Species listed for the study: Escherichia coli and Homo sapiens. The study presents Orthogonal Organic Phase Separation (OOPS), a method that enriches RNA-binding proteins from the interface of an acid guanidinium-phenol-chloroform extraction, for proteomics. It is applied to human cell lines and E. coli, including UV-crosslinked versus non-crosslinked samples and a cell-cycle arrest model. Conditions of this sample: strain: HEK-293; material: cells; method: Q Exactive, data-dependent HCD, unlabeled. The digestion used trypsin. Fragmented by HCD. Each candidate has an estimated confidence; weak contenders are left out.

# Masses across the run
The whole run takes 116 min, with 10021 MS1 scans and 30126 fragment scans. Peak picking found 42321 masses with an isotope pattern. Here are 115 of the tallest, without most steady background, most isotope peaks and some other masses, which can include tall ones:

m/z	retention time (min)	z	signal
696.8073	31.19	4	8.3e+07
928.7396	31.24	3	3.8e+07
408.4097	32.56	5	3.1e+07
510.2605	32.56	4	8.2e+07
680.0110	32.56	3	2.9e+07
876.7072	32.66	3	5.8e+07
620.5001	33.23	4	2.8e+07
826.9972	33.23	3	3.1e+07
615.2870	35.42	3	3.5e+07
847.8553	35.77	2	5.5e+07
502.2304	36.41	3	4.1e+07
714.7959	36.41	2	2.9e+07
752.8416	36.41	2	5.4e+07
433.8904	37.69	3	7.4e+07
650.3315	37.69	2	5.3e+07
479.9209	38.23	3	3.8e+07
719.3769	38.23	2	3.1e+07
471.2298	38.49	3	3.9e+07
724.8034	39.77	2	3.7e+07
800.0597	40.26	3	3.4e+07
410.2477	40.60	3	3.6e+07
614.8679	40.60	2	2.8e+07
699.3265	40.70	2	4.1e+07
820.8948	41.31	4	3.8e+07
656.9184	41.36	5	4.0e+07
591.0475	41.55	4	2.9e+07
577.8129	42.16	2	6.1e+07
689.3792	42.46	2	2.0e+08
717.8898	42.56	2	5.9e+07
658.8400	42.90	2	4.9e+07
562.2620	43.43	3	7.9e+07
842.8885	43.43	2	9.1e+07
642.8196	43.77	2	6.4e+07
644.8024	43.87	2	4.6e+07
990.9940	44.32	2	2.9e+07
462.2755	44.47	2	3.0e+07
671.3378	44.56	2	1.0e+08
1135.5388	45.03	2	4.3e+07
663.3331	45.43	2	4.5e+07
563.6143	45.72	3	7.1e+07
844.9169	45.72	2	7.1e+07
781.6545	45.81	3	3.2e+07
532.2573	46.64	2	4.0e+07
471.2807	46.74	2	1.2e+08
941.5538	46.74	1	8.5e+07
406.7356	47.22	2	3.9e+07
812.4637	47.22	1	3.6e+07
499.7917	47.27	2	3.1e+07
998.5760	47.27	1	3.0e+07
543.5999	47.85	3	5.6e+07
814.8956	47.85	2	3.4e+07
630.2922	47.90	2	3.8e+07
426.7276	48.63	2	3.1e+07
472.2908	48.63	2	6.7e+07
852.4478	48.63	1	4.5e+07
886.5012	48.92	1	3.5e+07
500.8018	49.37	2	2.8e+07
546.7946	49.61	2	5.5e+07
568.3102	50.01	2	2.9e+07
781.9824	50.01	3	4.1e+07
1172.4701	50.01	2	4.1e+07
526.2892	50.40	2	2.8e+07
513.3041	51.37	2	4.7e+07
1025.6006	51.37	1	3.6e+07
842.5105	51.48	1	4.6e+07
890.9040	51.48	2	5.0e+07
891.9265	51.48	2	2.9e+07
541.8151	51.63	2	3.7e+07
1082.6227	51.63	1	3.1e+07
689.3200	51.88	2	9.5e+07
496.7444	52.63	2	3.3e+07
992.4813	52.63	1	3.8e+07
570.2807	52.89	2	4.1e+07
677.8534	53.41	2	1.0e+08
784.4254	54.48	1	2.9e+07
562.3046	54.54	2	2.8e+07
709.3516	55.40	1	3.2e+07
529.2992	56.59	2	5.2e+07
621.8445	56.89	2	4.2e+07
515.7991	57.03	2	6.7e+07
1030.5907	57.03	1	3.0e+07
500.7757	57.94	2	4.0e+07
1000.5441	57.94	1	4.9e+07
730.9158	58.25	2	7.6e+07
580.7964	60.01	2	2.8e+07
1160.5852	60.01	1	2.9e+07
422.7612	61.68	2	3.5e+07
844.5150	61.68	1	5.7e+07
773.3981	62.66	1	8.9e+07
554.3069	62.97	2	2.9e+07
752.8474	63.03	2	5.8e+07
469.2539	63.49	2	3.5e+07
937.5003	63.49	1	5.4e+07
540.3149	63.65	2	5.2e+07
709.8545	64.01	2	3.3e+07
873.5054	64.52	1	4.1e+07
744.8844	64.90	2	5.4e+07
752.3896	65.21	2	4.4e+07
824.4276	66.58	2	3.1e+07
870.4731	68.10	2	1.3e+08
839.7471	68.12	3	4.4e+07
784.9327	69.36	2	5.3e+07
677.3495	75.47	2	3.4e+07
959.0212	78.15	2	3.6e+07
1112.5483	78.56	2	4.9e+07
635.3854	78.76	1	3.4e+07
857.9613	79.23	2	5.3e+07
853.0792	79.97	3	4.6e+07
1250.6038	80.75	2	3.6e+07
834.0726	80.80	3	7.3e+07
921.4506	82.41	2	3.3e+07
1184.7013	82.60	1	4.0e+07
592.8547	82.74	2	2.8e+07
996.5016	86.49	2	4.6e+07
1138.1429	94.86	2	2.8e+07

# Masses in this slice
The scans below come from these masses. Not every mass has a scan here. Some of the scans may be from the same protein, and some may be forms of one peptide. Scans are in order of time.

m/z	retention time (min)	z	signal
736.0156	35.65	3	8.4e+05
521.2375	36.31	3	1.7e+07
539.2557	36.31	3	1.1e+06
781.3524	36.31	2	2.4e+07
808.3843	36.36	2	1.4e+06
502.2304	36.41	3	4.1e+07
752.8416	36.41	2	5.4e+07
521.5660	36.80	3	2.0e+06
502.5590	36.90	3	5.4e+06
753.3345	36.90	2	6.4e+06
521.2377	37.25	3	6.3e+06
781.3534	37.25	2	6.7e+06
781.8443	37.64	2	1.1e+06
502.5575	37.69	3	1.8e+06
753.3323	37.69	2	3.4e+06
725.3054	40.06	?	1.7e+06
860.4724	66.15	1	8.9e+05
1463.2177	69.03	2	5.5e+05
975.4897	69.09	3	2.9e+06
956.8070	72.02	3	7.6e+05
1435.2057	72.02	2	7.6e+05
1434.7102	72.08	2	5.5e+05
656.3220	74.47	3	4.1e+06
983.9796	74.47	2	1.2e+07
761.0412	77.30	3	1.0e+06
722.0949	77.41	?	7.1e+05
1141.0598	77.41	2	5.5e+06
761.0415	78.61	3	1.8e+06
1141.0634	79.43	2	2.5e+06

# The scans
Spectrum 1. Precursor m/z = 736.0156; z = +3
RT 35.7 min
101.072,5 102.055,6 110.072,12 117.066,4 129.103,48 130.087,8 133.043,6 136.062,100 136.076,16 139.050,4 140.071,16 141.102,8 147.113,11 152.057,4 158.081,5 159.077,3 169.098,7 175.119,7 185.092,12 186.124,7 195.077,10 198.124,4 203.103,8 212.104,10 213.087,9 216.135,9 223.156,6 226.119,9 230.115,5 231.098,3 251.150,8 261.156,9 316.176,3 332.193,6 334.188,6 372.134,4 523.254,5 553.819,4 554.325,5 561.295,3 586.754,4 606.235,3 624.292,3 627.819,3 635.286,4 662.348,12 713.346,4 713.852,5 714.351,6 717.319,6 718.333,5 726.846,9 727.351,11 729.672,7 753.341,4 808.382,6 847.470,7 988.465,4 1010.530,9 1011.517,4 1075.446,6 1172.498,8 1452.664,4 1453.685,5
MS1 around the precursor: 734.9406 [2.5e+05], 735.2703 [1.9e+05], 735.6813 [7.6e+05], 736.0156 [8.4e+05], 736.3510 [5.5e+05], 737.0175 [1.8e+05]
Peak labels: 101.072 -> immonium Q; 102.055 -> a1; 129.103 -> y1-H2O; 130.087 -> y1-NH3; 133.043 -> immonium C(cam); 136.076 -> immonium Y; 147.113 -> y1; 203.103 -> a2; 213.087 -> b2-H2O; 231.098 -> b2; 261.156 -> y2; 332.193 -> y3; 372.134 -> PNC(cam) internal; 561.295 -> y5; 606.235 -> PNC(cam)AY internal; 662.348 -> y6; 718.333 -> y12-H2O++; 753.341 -> b7; 988.465 -> y17++; 1011.517 -> y8; 1453.685 -> y12
Rank 1: ETGSSKYPNC(cam)AYK(cm)TTQANK
Est. probability: 40%
Other contenders: none of these (confidence 60%)

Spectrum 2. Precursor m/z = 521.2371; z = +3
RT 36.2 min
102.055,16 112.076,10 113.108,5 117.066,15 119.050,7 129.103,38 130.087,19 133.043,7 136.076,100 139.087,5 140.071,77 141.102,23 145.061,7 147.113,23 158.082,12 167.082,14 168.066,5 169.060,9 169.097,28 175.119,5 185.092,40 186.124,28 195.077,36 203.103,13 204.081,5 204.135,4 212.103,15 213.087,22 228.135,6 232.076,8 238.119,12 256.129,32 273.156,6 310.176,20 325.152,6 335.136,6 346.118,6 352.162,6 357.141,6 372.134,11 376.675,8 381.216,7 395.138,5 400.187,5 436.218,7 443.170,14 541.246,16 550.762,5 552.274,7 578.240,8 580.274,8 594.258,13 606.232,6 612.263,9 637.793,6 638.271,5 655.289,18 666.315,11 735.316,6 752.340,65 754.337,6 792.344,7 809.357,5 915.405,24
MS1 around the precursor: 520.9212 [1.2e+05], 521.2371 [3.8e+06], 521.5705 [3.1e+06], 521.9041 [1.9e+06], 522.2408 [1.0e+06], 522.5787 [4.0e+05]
Peak labels: 102.055 -> a1; 117.066 -> GS-CO internal; 129.103 -> y1-H2O; 130.087 -> y1-NH3; 133.043 -> immonium C(cam); 136.076 -> immonium Y; 145.061 -> GS internal; 147.113 -> y1; 203.103 -> a2; 204.081 -> C(cam)A-CO internal; 212.103 -> PN internal; 213.087 -> b2-H2O; 232.076 -> C(cam)A internal; 273.156 -> SK(cam) internal; 310.176 -> y2; 346.118 -> NC(cam)A internal; 357.141 -> b4-H2O; 372.134 -> PNC(cam) internal; 376.675 -> y6++; 381.216 -> y3; 395.138 -> C(cam)AY internal; 436.218 -> SK(cam)Y internal; 443.170 -> PNC(cam)A internal; 541.246 -> y4; 550.762 -> y8++; 606.232 -> PNC(cam)AY internal; 637.793 -> y10++; 638.271 -> y5-NH3; 655.289 -> y5; 666.315 -> y11++; 735.316 -> y6-NH3; 752.340 -> y6; 792.344 -> b7-H2O; 915.405 -> y7
Rank 1: ETGSSK(cam)YPNC(cam)AYK
Est. probability: 90%

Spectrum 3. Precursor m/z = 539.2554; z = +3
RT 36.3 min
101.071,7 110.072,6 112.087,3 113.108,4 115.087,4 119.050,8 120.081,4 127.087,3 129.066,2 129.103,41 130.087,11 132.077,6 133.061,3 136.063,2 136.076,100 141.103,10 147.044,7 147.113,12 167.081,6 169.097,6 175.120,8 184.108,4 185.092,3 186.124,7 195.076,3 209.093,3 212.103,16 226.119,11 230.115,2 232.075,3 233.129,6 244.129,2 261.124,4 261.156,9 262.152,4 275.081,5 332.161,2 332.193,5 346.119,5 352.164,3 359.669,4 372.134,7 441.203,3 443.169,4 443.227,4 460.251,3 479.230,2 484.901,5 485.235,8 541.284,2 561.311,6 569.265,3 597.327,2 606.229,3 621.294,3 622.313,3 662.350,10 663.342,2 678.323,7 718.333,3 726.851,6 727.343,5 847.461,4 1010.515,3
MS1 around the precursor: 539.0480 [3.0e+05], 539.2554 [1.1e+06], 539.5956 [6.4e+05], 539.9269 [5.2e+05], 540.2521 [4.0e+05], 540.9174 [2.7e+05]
Peak labels: 101.071 -> immonium Q; 129.103 -> y1-H2O; 130.087 -> y1-NH3; 136.076 -> immonium Y; 147.113 -> y1; 184.108 -> PN-CO internal; 212.103 -> PN internal; 230.115 -> TQ internal; 232.075 -> C(cam)A internal; 233.129 -> a2; 244.129 -> y2-NH3; 261.124 -> b2; 261.156 -> y2; 275.081 -> NC(cam) internal; 332.193 -> y3; 346.119 -> NC(cam)A internal; 372.134 -> PNC(cam) internal; 443.169 -> PNC(cam)A internal; 443.227 -> y4-NH3; 460.251 -> y4; 484.901 -> y12+++; 485.235 -> y12+++ isotope; 541.284 -> y9++; 606.229 -> b5; 621.294 -> y10++; 662.350 -> y6; 678.323 -> y11++; 718.333 -> y12-NH3++; 726.851 -> y12++; 847.461 -> y7; 1010.515 -> y8
Rank 1: YPNC(cam)AYK(cam)TTQANK
Est. probability: 90%

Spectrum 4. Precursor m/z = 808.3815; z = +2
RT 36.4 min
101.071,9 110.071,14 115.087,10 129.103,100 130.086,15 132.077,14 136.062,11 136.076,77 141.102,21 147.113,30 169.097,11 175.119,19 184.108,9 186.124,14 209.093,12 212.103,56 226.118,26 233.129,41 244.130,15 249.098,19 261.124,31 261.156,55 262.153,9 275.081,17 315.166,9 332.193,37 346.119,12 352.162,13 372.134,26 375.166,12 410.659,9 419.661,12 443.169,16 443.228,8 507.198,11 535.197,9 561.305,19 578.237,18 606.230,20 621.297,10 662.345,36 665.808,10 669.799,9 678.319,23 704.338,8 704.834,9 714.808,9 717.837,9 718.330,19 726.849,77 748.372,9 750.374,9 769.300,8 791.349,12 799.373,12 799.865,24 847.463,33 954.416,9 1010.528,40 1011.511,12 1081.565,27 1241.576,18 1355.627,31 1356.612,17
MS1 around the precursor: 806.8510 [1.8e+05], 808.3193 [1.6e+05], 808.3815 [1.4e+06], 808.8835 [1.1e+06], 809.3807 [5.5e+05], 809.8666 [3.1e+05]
Same neutral mass as scan 3, in a different charge state and at about the same time. Recurring here: scan 3's y1, y2, y3, y6, y7, y8, y10++ and y12++.
Peak labels: 101.071 -> immonium Q; 129.103 -> y1-H2O; 130.086 -> y1-NH3; 136.076 -> immonium Y; 147.113 -> y1; 184.108 -> PN-CO internal; 212.103 -> PN internal; 233.129 -> a2; 244.130 -> y2-NH3; 261.124 -> b2; 261.156 -> y2; 275.081 -> NC(cam) internal; 315.166 -> y3-NH3; 332.193 -> y3; 346.119 -> NC(cam)A internal; 372.134 -> PNC(cam) internal; 375.166 -> b3; 443.169 -> PNC(cam)A internal; 443.228 -> y4-NH3; 535.197 -> b4; 561.305 -> y5; 578.237 -> a5; 606.230 -> b5; 621.297 -> y10++; 662.345 -> y6; 669.799 -> b11-NH3++; 717.837 -> y12-H2O++; 718.330 -> y12-NH3++; 726.849 -> y12++; 769.300 -> b6; 791.349 -> PNC(cam)AYK(cam) internal; 799.373 -> prec-H2O++; 799.865 -> prec-NH3++; 847.463 -> y7; 954.416 -> b7; 1010.528 -> y8; 1081.565 -> y9
Rank 1: YPNC(cam)AYK(cam)TTQANK
Est. probability: 90%

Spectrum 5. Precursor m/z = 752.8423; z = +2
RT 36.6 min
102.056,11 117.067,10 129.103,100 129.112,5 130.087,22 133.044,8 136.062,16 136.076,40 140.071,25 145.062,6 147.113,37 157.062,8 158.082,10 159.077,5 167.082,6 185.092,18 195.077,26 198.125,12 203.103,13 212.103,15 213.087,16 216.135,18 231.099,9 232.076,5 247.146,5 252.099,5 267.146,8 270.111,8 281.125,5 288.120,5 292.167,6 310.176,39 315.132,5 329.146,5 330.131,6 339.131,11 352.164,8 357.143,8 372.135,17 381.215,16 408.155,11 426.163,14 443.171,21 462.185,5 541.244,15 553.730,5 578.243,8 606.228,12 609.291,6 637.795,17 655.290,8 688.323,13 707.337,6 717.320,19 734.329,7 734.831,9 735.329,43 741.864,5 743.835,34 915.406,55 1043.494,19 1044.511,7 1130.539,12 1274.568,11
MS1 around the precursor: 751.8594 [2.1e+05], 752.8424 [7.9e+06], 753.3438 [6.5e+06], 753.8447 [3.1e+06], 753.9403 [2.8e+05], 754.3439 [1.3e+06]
Against scan 2, the neutral mass is about 57.02 Da lighter. Recurring here: that scan's y1, y2, y3, y4, y5 and y7. Moved by the same mass, divided by the ion's charge: that scan's y10++ to 609.291, y11++ to 637.795.
Peak labels: 102.056 -> a1; 117.067 -> GS-CO internal; 129.103 -> y1-H2O; 130.087 -> y1-NH3; 133.044 -> immonium C(cam); 136.076 -> immonium Y; 145.062 -> GS internal; 147.113 -> y1; 159.077 -> TG internal; 198.125 -> SK-H2O internal; 203.103 -> a2; 212.103 -> PN internal; 213.087 -> b2-H2O; 216.135 -> SK internal; 231.099 -> b2; 232.076 -> C(cam)A internal; 270.111 -> b3-H2O; 288.120 -> b3; 292.167 -> y2-H2O; 310.176 -> y2; 357.143 -> b4-H2O; 372.135 -> PNC(cam) internal; 381.215 -> y3; 443.171 -> PNC(cam)A internal; 462.185 -> b5; 541.244 -> y4; 553.730 -> b10-H2O++; 609.291 -> y10++; 637.795 -> y11++; 655.290 -> y5; 688.323 -> y12++; 735.329 -> b7-H2O; 743.835 -> prec-H2O++; 915.406 -> y7; 1043.494 -> y8; 1130.539 -> y9; 1274.568 -> y11
Rank 1: ETGSSKYPNC(cam)AYK
Est. probability: 99%

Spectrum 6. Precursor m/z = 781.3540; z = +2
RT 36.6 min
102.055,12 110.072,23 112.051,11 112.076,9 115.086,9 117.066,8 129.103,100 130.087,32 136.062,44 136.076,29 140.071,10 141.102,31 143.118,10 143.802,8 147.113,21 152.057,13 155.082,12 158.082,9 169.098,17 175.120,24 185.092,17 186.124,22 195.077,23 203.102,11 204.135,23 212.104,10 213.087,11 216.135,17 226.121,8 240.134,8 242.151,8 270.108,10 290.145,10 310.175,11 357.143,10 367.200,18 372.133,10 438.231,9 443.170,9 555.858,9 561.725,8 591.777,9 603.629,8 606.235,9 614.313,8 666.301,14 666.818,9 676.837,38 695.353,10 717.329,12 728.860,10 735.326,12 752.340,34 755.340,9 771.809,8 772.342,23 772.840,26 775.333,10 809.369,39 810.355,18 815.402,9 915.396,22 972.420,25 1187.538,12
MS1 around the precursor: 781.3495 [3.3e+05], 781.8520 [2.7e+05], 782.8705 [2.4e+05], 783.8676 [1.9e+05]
Peak labels: 102.055 -> a1; 129.103 -> y1-H2O; 130.087 -> y1-NH3; 136.076 -> immonium Y; 147.113 -> y1; 203.102 -> a2; 213.087 -> b2-H2O; 270.108 -> b3-H2O; 310.175 -> y2; 357.143 -> b4-H2O; 372.133 -> PNC(cam) internal; 443.170 -> PNC(cam)A internal; 666.301 -> y11++; 752.340 -> y6; 772.342 -> prec-H2O++; 772.840 -> prec-NH3++; 810.355 -> b7; 915.396 -> y7; 1187.538 -> y9
Rank 1: ETGSSK(cam)YPNC(cam)AYK
Est. probability: 40%
Other contenders: none of these (confidence 60%)

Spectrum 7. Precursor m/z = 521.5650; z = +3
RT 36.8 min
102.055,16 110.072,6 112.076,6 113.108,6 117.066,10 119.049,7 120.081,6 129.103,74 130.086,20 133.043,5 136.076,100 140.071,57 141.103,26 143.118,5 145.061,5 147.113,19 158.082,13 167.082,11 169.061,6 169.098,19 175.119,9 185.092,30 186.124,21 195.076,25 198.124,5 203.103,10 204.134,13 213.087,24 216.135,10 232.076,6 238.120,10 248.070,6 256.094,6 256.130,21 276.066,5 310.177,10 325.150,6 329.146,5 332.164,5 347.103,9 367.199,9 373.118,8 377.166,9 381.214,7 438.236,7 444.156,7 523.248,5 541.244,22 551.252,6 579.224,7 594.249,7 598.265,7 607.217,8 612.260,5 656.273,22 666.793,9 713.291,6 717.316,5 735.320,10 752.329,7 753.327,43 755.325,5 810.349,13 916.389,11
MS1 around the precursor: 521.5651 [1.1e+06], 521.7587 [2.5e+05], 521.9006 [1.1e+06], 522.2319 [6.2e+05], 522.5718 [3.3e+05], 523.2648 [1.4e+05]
Peak labels: none
Rank 1: not identified

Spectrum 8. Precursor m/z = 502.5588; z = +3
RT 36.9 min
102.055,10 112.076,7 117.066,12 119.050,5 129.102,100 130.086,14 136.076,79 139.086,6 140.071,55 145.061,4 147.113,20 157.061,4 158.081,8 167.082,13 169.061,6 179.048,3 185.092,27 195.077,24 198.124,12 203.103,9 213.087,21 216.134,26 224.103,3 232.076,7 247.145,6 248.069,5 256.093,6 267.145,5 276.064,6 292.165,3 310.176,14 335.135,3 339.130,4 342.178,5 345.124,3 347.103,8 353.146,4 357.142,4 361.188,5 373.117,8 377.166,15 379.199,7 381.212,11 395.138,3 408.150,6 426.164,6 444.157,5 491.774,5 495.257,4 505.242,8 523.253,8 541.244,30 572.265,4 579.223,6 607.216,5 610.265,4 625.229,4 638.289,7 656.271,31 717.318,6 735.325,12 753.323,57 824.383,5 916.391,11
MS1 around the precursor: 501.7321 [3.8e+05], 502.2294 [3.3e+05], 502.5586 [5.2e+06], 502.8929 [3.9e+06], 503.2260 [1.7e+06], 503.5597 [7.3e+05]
Relative to scan 5, the neutral mass is about 0.98 Da heavier. The peaks in common include that scan's y1, y2, y3 and y4. Moved by the same mass, divided by the ion's charge: that scan's y5 to 656.271, y7 to 916.391, y11++ to 638.289.
Peak labels: 102.055 -> a1; 117.066 -> GS-CO internal; 129.102 -> y1-H2O; 130.086 -> y1-NH3; 136.076 -> immonium Y; 145.061 -> GS internal; 147.113 -> y1; 198.124 -> SK-H2O internal; 203.103 -> a2; 213.087 -> b2-H2O; 216.134 -> SK internal; 232.076 -> C(cam)A internal; 248.069 -> N(deam)C(cam)-CO internal; 276.064 -> N(deam)C(cam) internal; 292.165 -> y2-H2O; 310.176 -> y2; 347.103 -> N(deam)C(cam)A internal; 357.142 -> b4-H2O; 361.188 -> SKY-H2O internal; 373.117 -> PN(deam)C(cam) internal; 377.166 -> y6++; 379.199 -> SKY internal; 381.212 -> y3; 395.138 -> C(cam)AY internal; 444.157 -> PN(deam)C(cam)A internal; 541.244 -> y4; 572.265 -> b6-H2O; 607.216 -> PN(deam)C(cam)AY internal; 638.289 -> y11++; 656.271 -> y5; 735.325 -> b7-H2O; 753.323 -> y6; 916.391 -> y7
Rank 1: ETGSSKYPN(deam)C(cam)AYK
Est. probability: 99%

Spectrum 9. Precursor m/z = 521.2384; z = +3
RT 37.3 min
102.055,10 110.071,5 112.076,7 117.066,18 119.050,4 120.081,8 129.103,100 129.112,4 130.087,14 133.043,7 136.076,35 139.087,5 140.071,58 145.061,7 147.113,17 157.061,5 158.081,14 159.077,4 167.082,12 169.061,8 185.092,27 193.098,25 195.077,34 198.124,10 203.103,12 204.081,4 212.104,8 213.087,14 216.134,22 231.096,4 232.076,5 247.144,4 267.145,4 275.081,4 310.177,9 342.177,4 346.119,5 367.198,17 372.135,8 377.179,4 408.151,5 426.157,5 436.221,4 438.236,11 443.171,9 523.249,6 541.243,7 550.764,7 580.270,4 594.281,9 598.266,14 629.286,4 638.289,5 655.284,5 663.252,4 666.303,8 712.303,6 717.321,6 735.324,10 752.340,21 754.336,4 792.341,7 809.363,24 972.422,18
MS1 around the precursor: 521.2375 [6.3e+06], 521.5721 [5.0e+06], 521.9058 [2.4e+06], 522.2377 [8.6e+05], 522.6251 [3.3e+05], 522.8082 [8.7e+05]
Peak labels: none
Rank 1: none found

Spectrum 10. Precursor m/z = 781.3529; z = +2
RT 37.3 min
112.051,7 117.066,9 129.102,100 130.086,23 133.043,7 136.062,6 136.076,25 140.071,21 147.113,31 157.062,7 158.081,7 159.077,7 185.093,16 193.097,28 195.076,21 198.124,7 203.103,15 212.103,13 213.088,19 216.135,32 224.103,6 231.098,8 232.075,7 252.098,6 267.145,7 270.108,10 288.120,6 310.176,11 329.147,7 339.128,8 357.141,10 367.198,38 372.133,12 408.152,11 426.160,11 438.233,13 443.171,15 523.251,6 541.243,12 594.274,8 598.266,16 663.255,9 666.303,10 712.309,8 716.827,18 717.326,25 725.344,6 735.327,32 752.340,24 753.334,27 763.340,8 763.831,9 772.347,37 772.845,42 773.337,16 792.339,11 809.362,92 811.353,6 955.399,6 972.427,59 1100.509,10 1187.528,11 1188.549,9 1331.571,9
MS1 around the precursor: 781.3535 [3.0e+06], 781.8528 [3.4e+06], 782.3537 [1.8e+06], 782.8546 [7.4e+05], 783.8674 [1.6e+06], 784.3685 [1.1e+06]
Peak labels: none
Rank 1: unassigned

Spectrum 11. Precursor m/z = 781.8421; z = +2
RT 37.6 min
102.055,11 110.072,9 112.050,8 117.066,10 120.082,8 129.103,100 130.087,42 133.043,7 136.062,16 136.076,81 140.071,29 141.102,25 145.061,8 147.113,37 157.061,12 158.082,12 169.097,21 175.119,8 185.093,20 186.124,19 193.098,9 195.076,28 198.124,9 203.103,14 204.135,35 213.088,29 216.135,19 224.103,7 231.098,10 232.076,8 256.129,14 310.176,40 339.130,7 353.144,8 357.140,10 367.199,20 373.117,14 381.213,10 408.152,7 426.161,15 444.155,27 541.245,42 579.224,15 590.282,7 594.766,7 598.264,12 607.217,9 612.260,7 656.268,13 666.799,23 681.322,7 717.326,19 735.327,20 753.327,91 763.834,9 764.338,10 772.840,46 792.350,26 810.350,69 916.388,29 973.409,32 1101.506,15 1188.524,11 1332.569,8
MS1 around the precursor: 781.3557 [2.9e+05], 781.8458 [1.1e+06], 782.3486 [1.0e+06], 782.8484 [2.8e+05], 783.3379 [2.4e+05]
Peak labels: none
Rank 1: no peptide assigned

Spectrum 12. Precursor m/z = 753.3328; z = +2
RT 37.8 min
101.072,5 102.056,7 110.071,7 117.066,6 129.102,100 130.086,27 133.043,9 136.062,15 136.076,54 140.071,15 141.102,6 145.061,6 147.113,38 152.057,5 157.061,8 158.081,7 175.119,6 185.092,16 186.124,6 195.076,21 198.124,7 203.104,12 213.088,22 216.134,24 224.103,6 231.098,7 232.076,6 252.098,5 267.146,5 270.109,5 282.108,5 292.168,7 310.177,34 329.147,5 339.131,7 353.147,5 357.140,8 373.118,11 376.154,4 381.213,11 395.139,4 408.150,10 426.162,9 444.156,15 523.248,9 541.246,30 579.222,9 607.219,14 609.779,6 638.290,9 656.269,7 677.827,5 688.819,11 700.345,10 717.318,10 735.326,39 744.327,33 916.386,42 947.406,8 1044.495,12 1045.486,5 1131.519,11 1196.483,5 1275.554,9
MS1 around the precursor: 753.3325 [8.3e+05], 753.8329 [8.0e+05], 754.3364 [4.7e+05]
Same neutral mass as scan 8, in a different charge state. Shared peaks include that scan's y1, y2, y3, y4, y5, y7 and y11++.
Peak labels: 102.056 -> a1; 117.066 -> GS-CO internal; 129.102 -> y1-H2O; 130.086 -> y1-NH3; 133.043 -> immonium C(cam); 136.076 -> immonium Y; 145.061 -> GS internal; 147.113 -> y1; 198.124 -> SK-H2O internal; 203.104 -> a2; 213.088 -> b2-H2O; 216.134 -> SK internal; 231.098 -> b2; 232.076 -> C(cam)A internal; 270.109 -> b3-H2O; 292.168 -> y2-H2O; 310.177 -> y2; 357.140 -> b4-H2O; 373.118 -> PN(deam)C(cam) internal; 376.154 -> YPN(deam) internal; 381.213 -> y3; 395.139 -> C(cam)AY internal; 444.156 -> PN(deam)C(cam)A internal; 541.246 -> y4; 607.219 -> PN(deam)C(cam)AY internal; 609.779 -> y10++; 638.290 -> y11++; 656.269 -> y5; 688.819 -> y12++; 735.326 -> b7-H2O; 744.327 -> prec-H2O++; 916.386 -> y7; 947.406 -> b9-H2O; 1044.495 -> y8; 1131.519 -> y9; 1196.483 -> b11; 1275.554 -> y11
Rank 1: ETGSSKYPN(deam)C(cam)AYK
Est. probability: 98%

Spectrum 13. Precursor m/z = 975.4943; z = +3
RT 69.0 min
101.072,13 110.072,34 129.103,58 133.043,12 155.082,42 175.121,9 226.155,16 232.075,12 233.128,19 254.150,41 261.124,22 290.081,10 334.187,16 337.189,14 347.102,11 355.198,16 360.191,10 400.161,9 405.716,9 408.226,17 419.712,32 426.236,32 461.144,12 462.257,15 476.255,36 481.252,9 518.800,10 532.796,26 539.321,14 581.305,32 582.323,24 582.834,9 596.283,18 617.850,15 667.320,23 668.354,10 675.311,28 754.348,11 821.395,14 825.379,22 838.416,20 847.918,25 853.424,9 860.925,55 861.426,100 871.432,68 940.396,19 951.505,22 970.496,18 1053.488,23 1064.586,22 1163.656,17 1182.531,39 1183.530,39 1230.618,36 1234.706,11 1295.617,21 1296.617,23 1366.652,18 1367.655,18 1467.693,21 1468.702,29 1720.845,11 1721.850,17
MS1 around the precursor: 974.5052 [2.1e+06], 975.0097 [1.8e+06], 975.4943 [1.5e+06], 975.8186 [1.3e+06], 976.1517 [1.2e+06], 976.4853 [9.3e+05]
Peak labels: 101.072 -> immonium Q; 110.072 -> immonium H; 133.043 -> immonium C(cam); 334.187 -> PVH internal; 347.102 -> C(cam)EG internal; 360.191 -> PYV internal; 400.161 -> HFD internal; 419.712 -> b7++; 461.144 -> C(cam)EGN internal; 476.255 -> b8++; 532.796 -> b9++; 596.283 -> PVHFD internal; 617.850 -> b11++; 667.320 -> PVHFDA internal; 675.311 -> y6; 821.395 -> b7-NH3; 838.416 -> b7; 847.918 -> b15++; 853.424 -> y8-H2O; 871.432 -> y8; 951.505 -> b8; 970.496 -> y9; 1064.586 -> b9; 1163.656 -> b10; 1230.618 -> y11
Rank 1: TTQANKH(cam)IIVAC(cam)EGNPYVPVHFDASV
Est. probability: 20%
Other contenders: TTQANK(cam)HIIVAC(cam)EGNPYVPVHFDASV (confidence 15%); (cam)-TTQANKHIIVAC(cam)EGNPYVPVHFDASV (confidence 5%); none of these (confidence 60%)
Same sequence; the site is what is uncertain.

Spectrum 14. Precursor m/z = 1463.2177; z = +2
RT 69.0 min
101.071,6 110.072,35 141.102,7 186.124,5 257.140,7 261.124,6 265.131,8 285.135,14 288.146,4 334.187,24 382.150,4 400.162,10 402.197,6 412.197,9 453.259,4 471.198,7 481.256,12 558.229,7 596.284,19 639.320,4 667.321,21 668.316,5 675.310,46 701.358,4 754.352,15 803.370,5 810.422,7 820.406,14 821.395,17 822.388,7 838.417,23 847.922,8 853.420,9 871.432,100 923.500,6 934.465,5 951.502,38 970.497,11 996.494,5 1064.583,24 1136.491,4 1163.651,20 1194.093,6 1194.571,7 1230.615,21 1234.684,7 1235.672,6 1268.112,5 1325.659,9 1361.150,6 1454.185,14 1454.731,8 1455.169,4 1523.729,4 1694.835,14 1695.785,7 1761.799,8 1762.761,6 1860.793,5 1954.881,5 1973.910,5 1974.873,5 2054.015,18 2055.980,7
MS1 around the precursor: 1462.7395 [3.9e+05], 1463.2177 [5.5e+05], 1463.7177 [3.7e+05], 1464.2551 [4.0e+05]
Peak labels: 101.071 -> immonium Q; 110.072 -> immonium H; 257.140 -> HF-CO internal; 261.124 -> PY internal; 285.135 -> HF internal; 334.187 -> PVH internal; 400.162 -> HFD internal; 402.197 -> b4; 471.198 -> HFDA internal; 481.256 -> PVHF internal; 596.284 -> PVHFD internal; 667.321 -> PVHFDA internal; 675.310 -> y6; 754.352 -> b13-NH3++; 821.395 -> b7-H2O; 822.388 -> b7-NH3; 853.420 -> y8-H2O; 871.432 -> y8; 934.465 -> b8-H2O; 970.497 -> y9; 1194.571 -> b21++; 1230.615 -> y11; 1235.672 -> b11; 1268.112 -> b22++; 1325.659 -> b23++; 1361.150 -> b24++; 1454.185 -> prec-H2O++; 1695.785 -> b15; 1761.799 -> y16; 1973.910 -> y18
Rank 1: TTQANK(cm)HIIVAC(cam)EGNPYVPVHFDASV
Est. probability: 40%
Other contenders: none of these (confidence 60%)

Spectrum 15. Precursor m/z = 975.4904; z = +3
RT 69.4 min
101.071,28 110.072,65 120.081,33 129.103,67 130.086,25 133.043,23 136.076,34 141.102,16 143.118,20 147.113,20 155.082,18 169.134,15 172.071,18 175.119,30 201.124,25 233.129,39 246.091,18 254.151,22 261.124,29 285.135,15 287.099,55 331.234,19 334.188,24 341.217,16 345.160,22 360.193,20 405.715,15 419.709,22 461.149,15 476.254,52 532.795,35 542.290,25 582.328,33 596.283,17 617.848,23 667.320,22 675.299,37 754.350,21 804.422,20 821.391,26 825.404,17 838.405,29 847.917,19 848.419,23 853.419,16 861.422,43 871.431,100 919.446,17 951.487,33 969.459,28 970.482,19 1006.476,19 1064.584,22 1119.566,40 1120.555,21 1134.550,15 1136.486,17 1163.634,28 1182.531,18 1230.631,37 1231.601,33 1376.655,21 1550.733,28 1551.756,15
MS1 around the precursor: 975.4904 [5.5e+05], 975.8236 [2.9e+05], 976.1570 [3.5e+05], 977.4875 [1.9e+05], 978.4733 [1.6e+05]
Peak labels: 101.071 -> immonium Q; 110.072 -> immonium H; 120.081 -> immonium F; 133.043 -> immonium C(cam); 136.076 -> immonium Y; 334.188 -> PVH internal; 360.193 -> PYV internal; 419.709 -> b7++; 476.254 -> b8++; 532.795 -> b9++; 582.328 -> b10++; 596.283 -> PVHFD internal; 617.848 -> b11++; 667.320 -> PVHFDA internal; 675.299 -> y6; 821.391 -> b7-NH3; 838.405 -> b7; 847.917 -> b15++; 848.419 -> b15++ isotope; 853.419 -> y8-H2O; 871.431 -> y8; 951.487 -> b8; 969.459 -> b17-NH3++; 970.482 -> y9; 1064.584 -> b9; 1163.634 -> b10; 1230.631 -> y11
Rank 1: TTQANKH(cam)IIVAC(cam)EGNPYVPVHFDASV
Est. probability: 20%
Other contenders: TTQANK(cam)HIIVAC(cam)EGNPYVPVHFDASV (confidence 15%); none of these (confidence 65%)
Same sequence; the site is what is uncertain.

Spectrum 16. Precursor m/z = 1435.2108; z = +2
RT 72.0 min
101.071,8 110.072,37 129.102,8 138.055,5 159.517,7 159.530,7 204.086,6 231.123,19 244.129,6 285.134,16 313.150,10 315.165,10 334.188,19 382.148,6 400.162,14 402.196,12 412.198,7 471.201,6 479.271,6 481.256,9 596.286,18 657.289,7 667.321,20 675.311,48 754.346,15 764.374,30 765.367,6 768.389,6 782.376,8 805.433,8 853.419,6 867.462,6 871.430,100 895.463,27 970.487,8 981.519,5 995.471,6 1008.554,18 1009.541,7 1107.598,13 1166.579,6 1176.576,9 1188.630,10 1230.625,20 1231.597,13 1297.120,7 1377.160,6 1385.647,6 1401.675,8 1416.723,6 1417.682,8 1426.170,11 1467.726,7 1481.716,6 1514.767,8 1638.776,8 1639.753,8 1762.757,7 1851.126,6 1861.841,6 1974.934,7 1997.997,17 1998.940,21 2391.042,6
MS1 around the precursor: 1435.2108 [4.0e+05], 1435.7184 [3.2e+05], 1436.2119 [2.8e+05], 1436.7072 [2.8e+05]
Peak labels: 101.071 -> immonium Q; 110.072 -> immonium H; 244.129 -> N(deam)K internal; 285.134 -> HF internal; 313.150 -> b3-H2O; 315.165 -> AN(deam)K internal; 334.188 -> PVH internal; 400.162 -> HFD internal; 402.196 -> b4; 481.256 -> PVHF internal; 657.289 -> y6-H2O; 667.321 -> PVHFDA internal; 675.311 -> y6; 764.374 -> b7-H2O; 765.367 -> b7-NH3; 782.376 -> b7; 853.419 -> y8-H2O; 867.462 -> a8; 871.430 -> y8; 895.463 -> b8; 970.487 -> y9; 1008.554 -> b9; 1107.598 -> b10; 1176.576 -> y21++; 1230.625 -> y11; 1297.120 -> b23++; 1401.675 -> y13; 1426.170 -> prec-NH3++; 1467.726 -> b13; 1638.776 -> b15; 1997.997 -> b18
Rank 1: TTQAN(deam)KHIIVAC(cam)EGNPYVPVHFDASV picked at isotope +1
Est. probability: 90%

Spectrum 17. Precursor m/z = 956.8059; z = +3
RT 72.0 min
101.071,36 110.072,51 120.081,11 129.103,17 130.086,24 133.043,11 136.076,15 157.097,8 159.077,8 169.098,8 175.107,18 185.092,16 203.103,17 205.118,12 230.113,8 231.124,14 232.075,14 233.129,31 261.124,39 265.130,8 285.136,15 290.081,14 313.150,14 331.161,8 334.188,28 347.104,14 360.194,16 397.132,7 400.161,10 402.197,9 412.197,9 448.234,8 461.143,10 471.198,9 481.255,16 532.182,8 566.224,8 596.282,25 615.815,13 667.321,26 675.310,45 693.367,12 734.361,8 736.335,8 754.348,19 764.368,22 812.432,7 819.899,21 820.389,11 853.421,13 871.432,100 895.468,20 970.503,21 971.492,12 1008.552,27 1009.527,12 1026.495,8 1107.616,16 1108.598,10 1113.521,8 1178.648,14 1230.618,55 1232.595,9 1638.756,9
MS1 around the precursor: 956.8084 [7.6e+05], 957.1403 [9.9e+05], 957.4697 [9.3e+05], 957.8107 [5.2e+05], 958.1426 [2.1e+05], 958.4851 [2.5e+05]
Peak labels: 101.071 -> immonium Q; 110.072 -> immonium H; 120.081 -> immonium F; 133.043 -> immonium C(cam); 136.076 -> immonium Y; 159.077 -> AS internal; 175.107 -> a2; 185.092 -> b2-H2O; 203.103 -> b2; 205.118 -> y2; 230.113 -> TQ internal; 232.075 -> AC(cam) internal; 233.129 -> PY-CO internal; 261.124 -> PY internal; 285.136 -> HF internal; 290.081 -> C(cam)E internal; 313.150 -> b3-H2O; 331.161 -> b3; 334.188 -> PVH internal; 347.104 -> C(cam)EG internal; 360.194 -> PYV internal; 400.161 -> HFD internal; 402.197 -> b4; 448.234 -> b8++; 461.143 -> C(cam)EGN internal; 471.198 -> HFDA internal; 481.255 -> PVHF internal; 596.282 -> PVHFD internal; 615.815 -> y11++; 667.321 -> PVHFDA internal; 675.310 -> y6; 693.367 -> PYVPVH internal; 734.361 -> b13++; 764.368 -> b7-H2O; 819.899 -> b15++; 853.421 -> y8-H2O; 871.432 -> y8; 895.468 -> b8; 970.503 -> y9; 1008.552 -> b9; 1107.616 -> b10; 1178.648 -> b11; 1230.618 -> y11
Rank 1: TTQAN(deam)KHIIVAC(cam)EGNPYVPVHFDASV
Est. probability: 95%

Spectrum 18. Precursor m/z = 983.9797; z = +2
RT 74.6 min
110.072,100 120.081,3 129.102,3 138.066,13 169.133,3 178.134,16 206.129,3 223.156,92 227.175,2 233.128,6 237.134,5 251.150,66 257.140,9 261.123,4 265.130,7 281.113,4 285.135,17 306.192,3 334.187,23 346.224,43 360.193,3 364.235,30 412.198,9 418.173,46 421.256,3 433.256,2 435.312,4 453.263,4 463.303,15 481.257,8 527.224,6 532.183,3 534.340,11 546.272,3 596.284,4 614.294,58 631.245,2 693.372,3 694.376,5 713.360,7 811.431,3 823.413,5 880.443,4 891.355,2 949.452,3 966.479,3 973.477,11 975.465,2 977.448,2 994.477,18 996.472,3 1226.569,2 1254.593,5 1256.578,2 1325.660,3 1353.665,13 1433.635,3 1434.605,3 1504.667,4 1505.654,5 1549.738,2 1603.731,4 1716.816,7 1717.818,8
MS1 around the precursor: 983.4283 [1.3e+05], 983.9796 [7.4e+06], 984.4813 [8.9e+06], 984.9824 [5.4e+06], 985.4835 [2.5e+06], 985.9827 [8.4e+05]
Peak labels: 110.072 -> immonium H; 120.081 -> immonium F; 223.156 -> a2; 227.175 -> II internal; 233.128 -> PY-CO internal; 237.134 -> VH internal; 251.150 -> b2; 257.140 -> HF-CO internal; 261.123 -> PY internal; 281.113 -> y2; 285.135 -> HF internal; 334.187 -> PVH internal; 346.224 -> b3-H2O; 360.193 -> PYV internal; 364.235 -> b3; 418.173 -> y3; 433.256 -> VPVH internal; 463.303 -> b4; 481.257 -> PVHF internal; 534.340 -> b5; 546.272 -> b10++; 596.284 -> y5-H2O; 614.294 -> y5; 693.372 -> PYVPVH internal; 694.376 -> b6; 713.360 -> y6; 823.413 -> b7; 880.443 -> b8; 966.479 -> a9; 973.477 -> y8; 975.465 -> prec-NH3++; 977.448 -> b9-NH3; 994.477 -> b9; 1254.593 -> b11; 1325.660 -> a12; 1353.665 -> b12; 1433.635 -> y12; 1504.667 -> y13; 1603.731 -> y14; 1716.816 -> y15; 1717.818 -> y15 isotope
Rank 1: HIIVAC(cam)EGNPYVPVHFD
Est. probability: 99%

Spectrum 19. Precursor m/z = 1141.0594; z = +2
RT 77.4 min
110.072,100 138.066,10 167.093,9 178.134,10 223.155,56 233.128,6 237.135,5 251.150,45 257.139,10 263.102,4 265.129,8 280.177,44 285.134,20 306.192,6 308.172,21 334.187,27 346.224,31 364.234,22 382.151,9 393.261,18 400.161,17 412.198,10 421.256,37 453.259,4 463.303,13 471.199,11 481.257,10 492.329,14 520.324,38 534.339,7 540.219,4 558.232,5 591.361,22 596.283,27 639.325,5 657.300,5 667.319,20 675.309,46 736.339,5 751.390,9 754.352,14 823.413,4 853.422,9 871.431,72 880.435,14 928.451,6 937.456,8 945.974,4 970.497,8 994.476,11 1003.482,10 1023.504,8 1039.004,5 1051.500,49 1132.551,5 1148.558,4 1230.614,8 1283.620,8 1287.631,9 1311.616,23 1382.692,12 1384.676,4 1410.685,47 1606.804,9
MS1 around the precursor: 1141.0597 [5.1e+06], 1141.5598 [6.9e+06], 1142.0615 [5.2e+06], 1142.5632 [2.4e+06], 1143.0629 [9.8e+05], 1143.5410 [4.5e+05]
Peak labels: 110.072 -> immonium H; 167.093 -> a1; 237.135 -> VH internal; 257.139 -> HF-CO internal; 263.102 -> FD internal; 280.177 -> a2; 285.134 -> HF internal; 308.172 -> b2; 334.187 -> PVH internal; 393.261 -> a3; 400.161 -> HFD internal; 421.256 -> b3; 471.199 -> HFDA internal; 481.257 -> PVHF internal; 492.329 -> a4; 520.324 -> b4; 591.361 -> b5; 596.283 -> PVHFD internal; 657.300 -> y6-H2O; 667.319 -> PVHFDA internal; 675.309 -> y6; 751.390 -> b6; 853.422 -> y8-H2O; 871.431 -> y8; 880.435 -> b7; 937.456 -> b8; 945.974 -> b16++; 970.497 -> y9; 994.476 -> b17-H2O++; 1003.482 -> b17++; 1023.504 -> a9; 1039.004 -> b18++; 1051.500 -> b9; 1132.551 -> prec-NH3++; 1148.558 -> b10; 1230.614 -> y11; 1283.620 -> a11; 1311.616 -> b11; 1382.692 -> a12; 1410.685 -> b12; 1606.804 -> b14
Rank 1: H(cam)IIVAC(cam)EGNPYVPVHFDASV
Est. probability: 25%
Other contenders: (cam)-HIIVAC(cam)EGNPYVPVHFDASV (confidence 20%); HIIVAC(cam)E(cam)GNPYVPVHFDASV (confidence 10%); none of these (confidence 45%)
Same sequence; the site is what is uncertain.

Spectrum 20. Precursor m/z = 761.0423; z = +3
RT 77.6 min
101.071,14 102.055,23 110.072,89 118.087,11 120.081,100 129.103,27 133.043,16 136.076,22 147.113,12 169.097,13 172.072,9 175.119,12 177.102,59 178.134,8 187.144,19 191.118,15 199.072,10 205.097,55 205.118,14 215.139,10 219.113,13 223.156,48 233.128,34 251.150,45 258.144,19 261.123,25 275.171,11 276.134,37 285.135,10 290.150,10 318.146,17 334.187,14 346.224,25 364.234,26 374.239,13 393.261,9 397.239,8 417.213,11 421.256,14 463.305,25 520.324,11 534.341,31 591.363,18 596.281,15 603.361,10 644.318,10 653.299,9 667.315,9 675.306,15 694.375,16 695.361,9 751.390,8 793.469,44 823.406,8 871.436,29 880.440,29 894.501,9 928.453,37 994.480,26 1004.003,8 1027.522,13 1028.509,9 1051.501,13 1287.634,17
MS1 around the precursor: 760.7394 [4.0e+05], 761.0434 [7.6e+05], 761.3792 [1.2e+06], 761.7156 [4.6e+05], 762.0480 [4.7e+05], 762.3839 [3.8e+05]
Peak labels: 102.055 -> immonium E; 110.072 -> immonium H; 118.087 -> y1; 120.081 -> immonium F; 133.043 -> immonium C(cam); 136.076 -> immonium Y; 172.072 -> GN internal; 205.118 -> y2; 223.156 -> a2; 233.128 -> PY-CO internal; 251.150 -> b2; 258.144 -> y3-H2O; 261.123 -> PY internal; 346.224 -> b3-H2O; 364.234 -> b3; 463.305 -> b4; 534.341 -> b5; 644.318 -> y11++; 694.375 -> b6; 823.406 -> b7; 880.440 -> b8; 928.453 -> y8; 994.480 -> b9; 1027.522 -> y9; 1287.634 -> y11
Rank 1: HIIVAC(cam)EGNPYVPVH(cam)FDASV
Est. probability: 35%
Other contenders: HIIVAC(cam)EGNPYVPVHFD(cam)ASV (confidence 5%); none of these (confidence 60%)
Same sequence; the site is what is uncertain.

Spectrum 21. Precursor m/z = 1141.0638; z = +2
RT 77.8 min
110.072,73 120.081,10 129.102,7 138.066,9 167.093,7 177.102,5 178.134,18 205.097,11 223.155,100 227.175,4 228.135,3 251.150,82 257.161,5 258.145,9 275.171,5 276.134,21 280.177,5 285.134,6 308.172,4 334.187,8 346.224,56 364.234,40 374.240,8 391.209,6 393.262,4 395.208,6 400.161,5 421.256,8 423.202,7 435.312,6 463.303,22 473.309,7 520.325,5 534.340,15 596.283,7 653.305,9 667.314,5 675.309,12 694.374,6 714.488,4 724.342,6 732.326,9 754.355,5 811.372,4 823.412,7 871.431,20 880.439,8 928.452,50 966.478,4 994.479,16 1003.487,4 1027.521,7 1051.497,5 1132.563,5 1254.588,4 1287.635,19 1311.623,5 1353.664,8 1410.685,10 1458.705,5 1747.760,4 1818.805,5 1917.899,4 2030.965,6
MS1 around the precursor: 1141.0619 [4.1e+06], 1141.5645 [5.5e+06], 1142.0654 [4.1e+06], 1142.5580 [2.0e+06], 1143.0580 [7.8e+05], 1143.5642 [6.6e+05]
Relative to scan 18, this peptide measures about 314.17 Da heavier. Recurring here: scan 18's b4, b5, b6, b7, b8, b9, b11 and b12. Shifted by that mass: scan 18's y3 to 732.326 (y6 here), y5 to 928.452 (y8 here), y6 to 1027.521 (y9 here), y8 to 1287.635 (y11 here), y13 to 1818.805 (y16 here).
Peak labels: 110.072 -> immonium H; 120.081 -> immonium F; 223.155 -> a2; 227.175 -> II internal; 251.150 -> b2; 258.145 -> y3-H2O; 346.224 -> b3-H2O; 364.234 -> b3; 391.209 -> PVH(cam) internal; 463.303 -> b4; 534.340 -> b5; 653.305 -> PVH(cam)FD internal; 694.374 -> b6; 724.342 -> PVH(cam)FDA internal; 732.326 -> y6; 823.412 -> b7; 880.439 -> b8; 928.452 -> y8; 966.478 -> a9; 994.479 -> b9; 1003.487 -> b17++; 1027.521 -> y9; 1254.588 -> b11; 1287.635 -> y11; 1353.664 -> b12; 1458.705 -> y13; 1747.760 -> y15; 1818.805 -> y16; 1917.899 -> y17; 2030.965 -> y18
Rank 1: HIIVAC(cam)EGNPYVPVH(cam)FDASV
Est. probability: 55%
Other contenders: HIIVAC(cam)EGNPYVPVHFD(cam)ASV (confidence 10%); none of these (confidence 35%)
Same sequence; the site is what is uncertain.

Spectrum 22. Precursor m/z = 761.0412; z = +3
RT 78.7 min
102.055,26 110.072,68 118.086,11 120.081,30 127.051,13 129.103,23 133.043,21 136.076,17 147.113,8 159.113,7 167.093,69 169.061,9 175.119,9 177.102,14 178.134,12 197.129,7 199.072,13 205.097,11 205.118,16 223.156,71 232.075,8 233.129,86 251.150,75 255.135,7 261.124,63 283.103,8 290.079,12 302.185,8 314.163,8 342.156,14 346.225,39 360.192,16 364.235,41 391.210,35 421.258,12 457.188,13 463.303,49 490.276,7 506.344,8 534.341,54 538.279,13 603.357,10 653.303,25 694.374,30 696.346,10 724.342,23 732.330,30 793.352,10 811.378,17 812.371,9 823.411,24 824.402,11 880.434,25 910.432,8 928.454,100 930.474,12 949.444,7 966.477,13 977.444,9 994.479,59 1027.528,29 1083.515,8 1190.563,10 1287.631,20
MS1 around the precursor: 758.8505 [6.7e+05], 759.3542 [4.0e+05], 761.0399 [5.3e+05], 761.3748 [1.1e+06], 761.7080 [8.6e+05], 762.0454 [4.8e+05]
Relative to scan 18, the neutral mass is about 314.16 Da heavier. Recurring here: scan 18's b2, b3, b4, b5, b6, b7, b8 and b9. Moved by the same mass: that scan's y3 to 732.330 (y6 here), y5 to 928.454 (y8 here), y6 to 1027.528 (y9 here), y8 to 1287.631 (y11 here).
Peak labels: 102.055 -> immonium E; 110.072 -> immonium H; 118.086 -> y1; 120.081 -> immonium F; 133.043 -> immonium C(cam); 136.076 -> immonium Y; 197.129 -> VP internal; 205.118 -> y2; 223.156 -> a2; 232.075 -> AC(cam) internal; 233.129 -> PY-CO internal; 251.150 -> b2; 261.124 -> PY internal; 290.079 -> C(cam)E internal; 314.163 -> H(cam)F-CO internal; 342.156 -> H(cam)F internal; 346.225 -> b3-H2O; 360.192 -> PYV internal; 364.235 -> b3; 391.210 -> PVH(cam) internal; 463.303 -> b4; 490.276 -> VPVH(cam) internal; 506.344 -> a5; 534.341 -> b5; 538.279 -> PVH(cam)F internal; 653.303 -> PVH(cam)FD internal; 694.374 -> b6; 724.342 -> PVH(cam)FDA internal; 732.330 -> y6; 823.411 -> b7; 880.434 -> b8; 928.454 -> y8; 966.477 -> a9; 977.444 -> b9-NH3; 994.479 -> b9; 1027.528 -> y9; 1287.631 -> y11
Rank 1: HIIVAC(cam)EGNPYVPVH(cam)FDASV
Est. probability: 60%
Other contenders: HIIVAC(cam)EGNPYVPVHFD(cam)ASV (confidence 10%); none of these (confidence 30%)
Same sequence; the site is what is uncertain.

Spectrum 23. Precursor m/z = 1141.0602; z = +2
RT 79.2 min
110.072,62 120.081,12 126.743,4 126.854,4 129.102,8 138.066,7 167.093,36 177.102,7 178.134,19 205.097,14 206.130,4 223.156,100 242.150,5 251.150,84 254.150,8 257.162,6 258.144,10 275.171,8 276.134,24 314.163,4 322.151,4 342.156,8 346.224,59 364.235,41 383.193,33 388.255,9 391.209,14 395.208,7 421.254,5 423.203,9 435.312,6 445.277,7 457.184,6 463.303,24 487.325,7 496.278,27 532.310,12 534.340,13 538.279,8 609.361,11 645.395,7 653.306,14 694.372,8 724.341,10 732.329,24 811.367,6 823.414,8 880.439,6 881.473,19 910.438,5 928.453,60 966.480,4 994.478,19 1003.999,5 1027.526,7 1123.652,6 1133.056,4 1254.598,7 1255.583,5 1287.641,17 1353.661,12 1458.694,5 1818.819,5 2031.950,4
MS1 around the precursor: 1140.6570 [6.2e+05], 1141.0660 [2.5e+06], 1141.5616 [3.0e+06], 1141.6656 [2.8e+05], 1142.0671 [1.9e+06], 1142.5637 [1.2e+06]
Against scan 18, this peptide measures about 314.16 Da heavier. Shared peaks include scan 18's b4, b5, b6, b7, b8, b9, b11 and b12. Moved by the same mass: that scan's y3 to 732.329 (y6 here), y5 to 928.453 (y8 here), y6 to 1027.526 (y9 here), y8 to 1287.641 (y11 here), y13 to 1818.819 (y16 here).
Peak labels: 110.072 -> immonium H; 120.081 -> immonium F; 223.156 -> a2; 251.150 -> b2; 258.144 -> y3-H2O; 314.163 -> H(cam)F-CO internal; 342.156 -> H(cam)F internal; 346.224 -> b3-H2O; 364.235 -> b3; 391.209 -> PVH(cam) internal; 435.312 -> a4; 457.184 -> H(cam)FD internal; 463.303 -> b4; 534.340 -> b5; 538.279 -> PVH(cam)F internal; 653.306 -> PVH(cam)FD internal; 694.372 -> b6; 724.341 -> PVH(cam)FDA internal; 732.329 -> y6; 823.414 -> b7; 880.439 -> b8; 910.438 -> y8-H2O; 928.453 -> y8; 966.480 -> a9; 994.478 -> b9; 1027.526 -> y9; 1254.598 -> b11; 1287.641 -> y11; 1353.661 -> b12; 1458.694 -> y13; 1818.819 -> y16
Rank 1: HIIVAC(cam)EGNPYVPVH(cam)FDASV
Est. probability: 60%
Other contenders: HIIVAC(cam)EGNPYVPVHFD(cam)ASV (confidence 10%); none of these (confidence 30%)
Same sequence; the site is what is uncertain.

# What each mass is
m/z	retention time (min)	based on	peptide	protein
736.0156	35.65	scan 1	ETGSSKYPNC(cam)AYK(cm)TTQANK (only a guess)	RNASE1 of Bos taurus, a contaminant, if the peptide is right
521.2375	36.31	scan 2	ETGSSK(cam)YPNC(cam)AYK	RNASE1 of Bos taurus, a contaminant
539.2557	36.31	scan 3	YPNC(cam)AYK(cam)TTQANK	RNASE1 of Bos taurus, a contaminant
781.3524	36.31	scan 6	ETGSSK(cam)YPNC(cam)AYK (only a guess)	RNASE1 of Bos taurus, a contaminant, if the peptide is right
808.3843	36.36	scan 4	YPNC(cam)AYK(cam)TTQANK	RNASE1 of Bos taurus, a contaminant
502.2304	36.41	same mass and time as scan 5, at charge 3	ETGSSKYPNC(cam)AYK	RNASE1 of Bos taurus, a contaminant
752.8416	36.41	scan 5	ETGSSKYPNC(cam)AYK	RNASE1 of Bos taurus, a contaminant
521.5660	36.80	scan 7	unlabelled	-
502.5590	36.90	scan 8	ETGSSKYPN(deam)C(cam)AYK	RNASE1 of Bos taurus, a contaminant
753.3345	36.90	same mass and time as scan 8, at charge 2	ETGSSKYPN(deam)C(cam)AYK	RNASE1 of Bos taurus, a contaminant
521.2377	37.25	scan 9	unlabelled	-
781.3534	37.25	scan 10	unlabelled	-
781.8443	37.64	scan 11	unlabelled	-
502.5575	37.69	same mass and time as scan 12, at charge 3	ETGSSKYPN(deam)C(cam)AYK	RNASE1 of Bos taurus, a contaminant
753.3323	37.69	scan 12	ETGSSKYPN(deam)C(cam)AYK	RNASE1 of Bos taurus, a contaminant
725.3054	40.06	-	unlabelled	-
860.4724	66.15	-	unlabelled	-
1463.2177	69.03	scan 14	TTQANK(cm)HIIVAC(cam)EGNPYVPVHFDASV (only a guess)	RNASE1 of Bos taurus, a contaminant, if the peptide is right
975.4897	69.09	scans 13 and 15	TTQANKH(cam)IIVAC(cam)EGNPYVPVHFDASV (only a guess)	RNASE1 of Bos taurus, a contaminant, if the peptide is right
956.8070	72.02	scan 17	TTQAN(deam)KHIIVAC(cam)EGNPYVPVHFDASV	RNASE1 of Bos taurus, a contaminant
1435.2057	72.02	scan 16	TTQAN(deam)KHIIVAC(cam)EGNPYVPVHFDASV picked at isotope +1	RNASE1 of Bos taurus, a contaminant
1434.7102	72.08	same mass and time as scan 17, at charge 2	TTQAN(deam)KHIIVAC(cam)EGNPYVPVHFDASV	RNASE1 of Bos taurus, a contaminant
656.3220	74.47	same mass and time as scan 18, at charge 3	HIIVAC(cam)EGNPYVPVHFD	RNASE1 of Bos taurus, a contaminant
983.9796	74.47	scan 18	HIIVAC(cam)EGNPYVPVHFD	RNASE1 of Bos taurus, a contaminant
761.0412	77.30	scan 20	HIIVAC(cam)EGNPYVPVH(cam)FDASV (only a guess)	RNASE1 of Bos taurus, a contaminant, if the peptide is right
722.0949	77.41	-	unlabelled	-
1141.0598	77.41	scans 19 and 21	HIIVAC(cam)EGNPYVPVH(cam)FDASV (uncertain)	RNASE1 of Bos taurus, a contaminant, if the peptide is right
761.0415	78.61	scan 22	HIIVAC(cam)EGNPYVPVH(cam)FDASV (uncertain)	RNASE1 of Bos taurus, a contaminant, if the peptide is right
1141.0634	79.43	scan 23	HIIVAC(cam)EGNPYVPVH(cam)FDASV (uncertain)	RNASE1 of Bos taurus, a contaminant, if the peptide is right

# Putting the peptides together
- Scans 2, 3, 4, 5, 8, 12, 16, 17 and 18: 4 peptides of Ribonuclease pancreatic (RNASE1, P61823, Bos taurus), a common contaminant. These scans cover residues 112-150 of its 150 residues. Scans 1, 6, 13, 14, 15, 19, 20, 21, 22 and 23 may belong here too.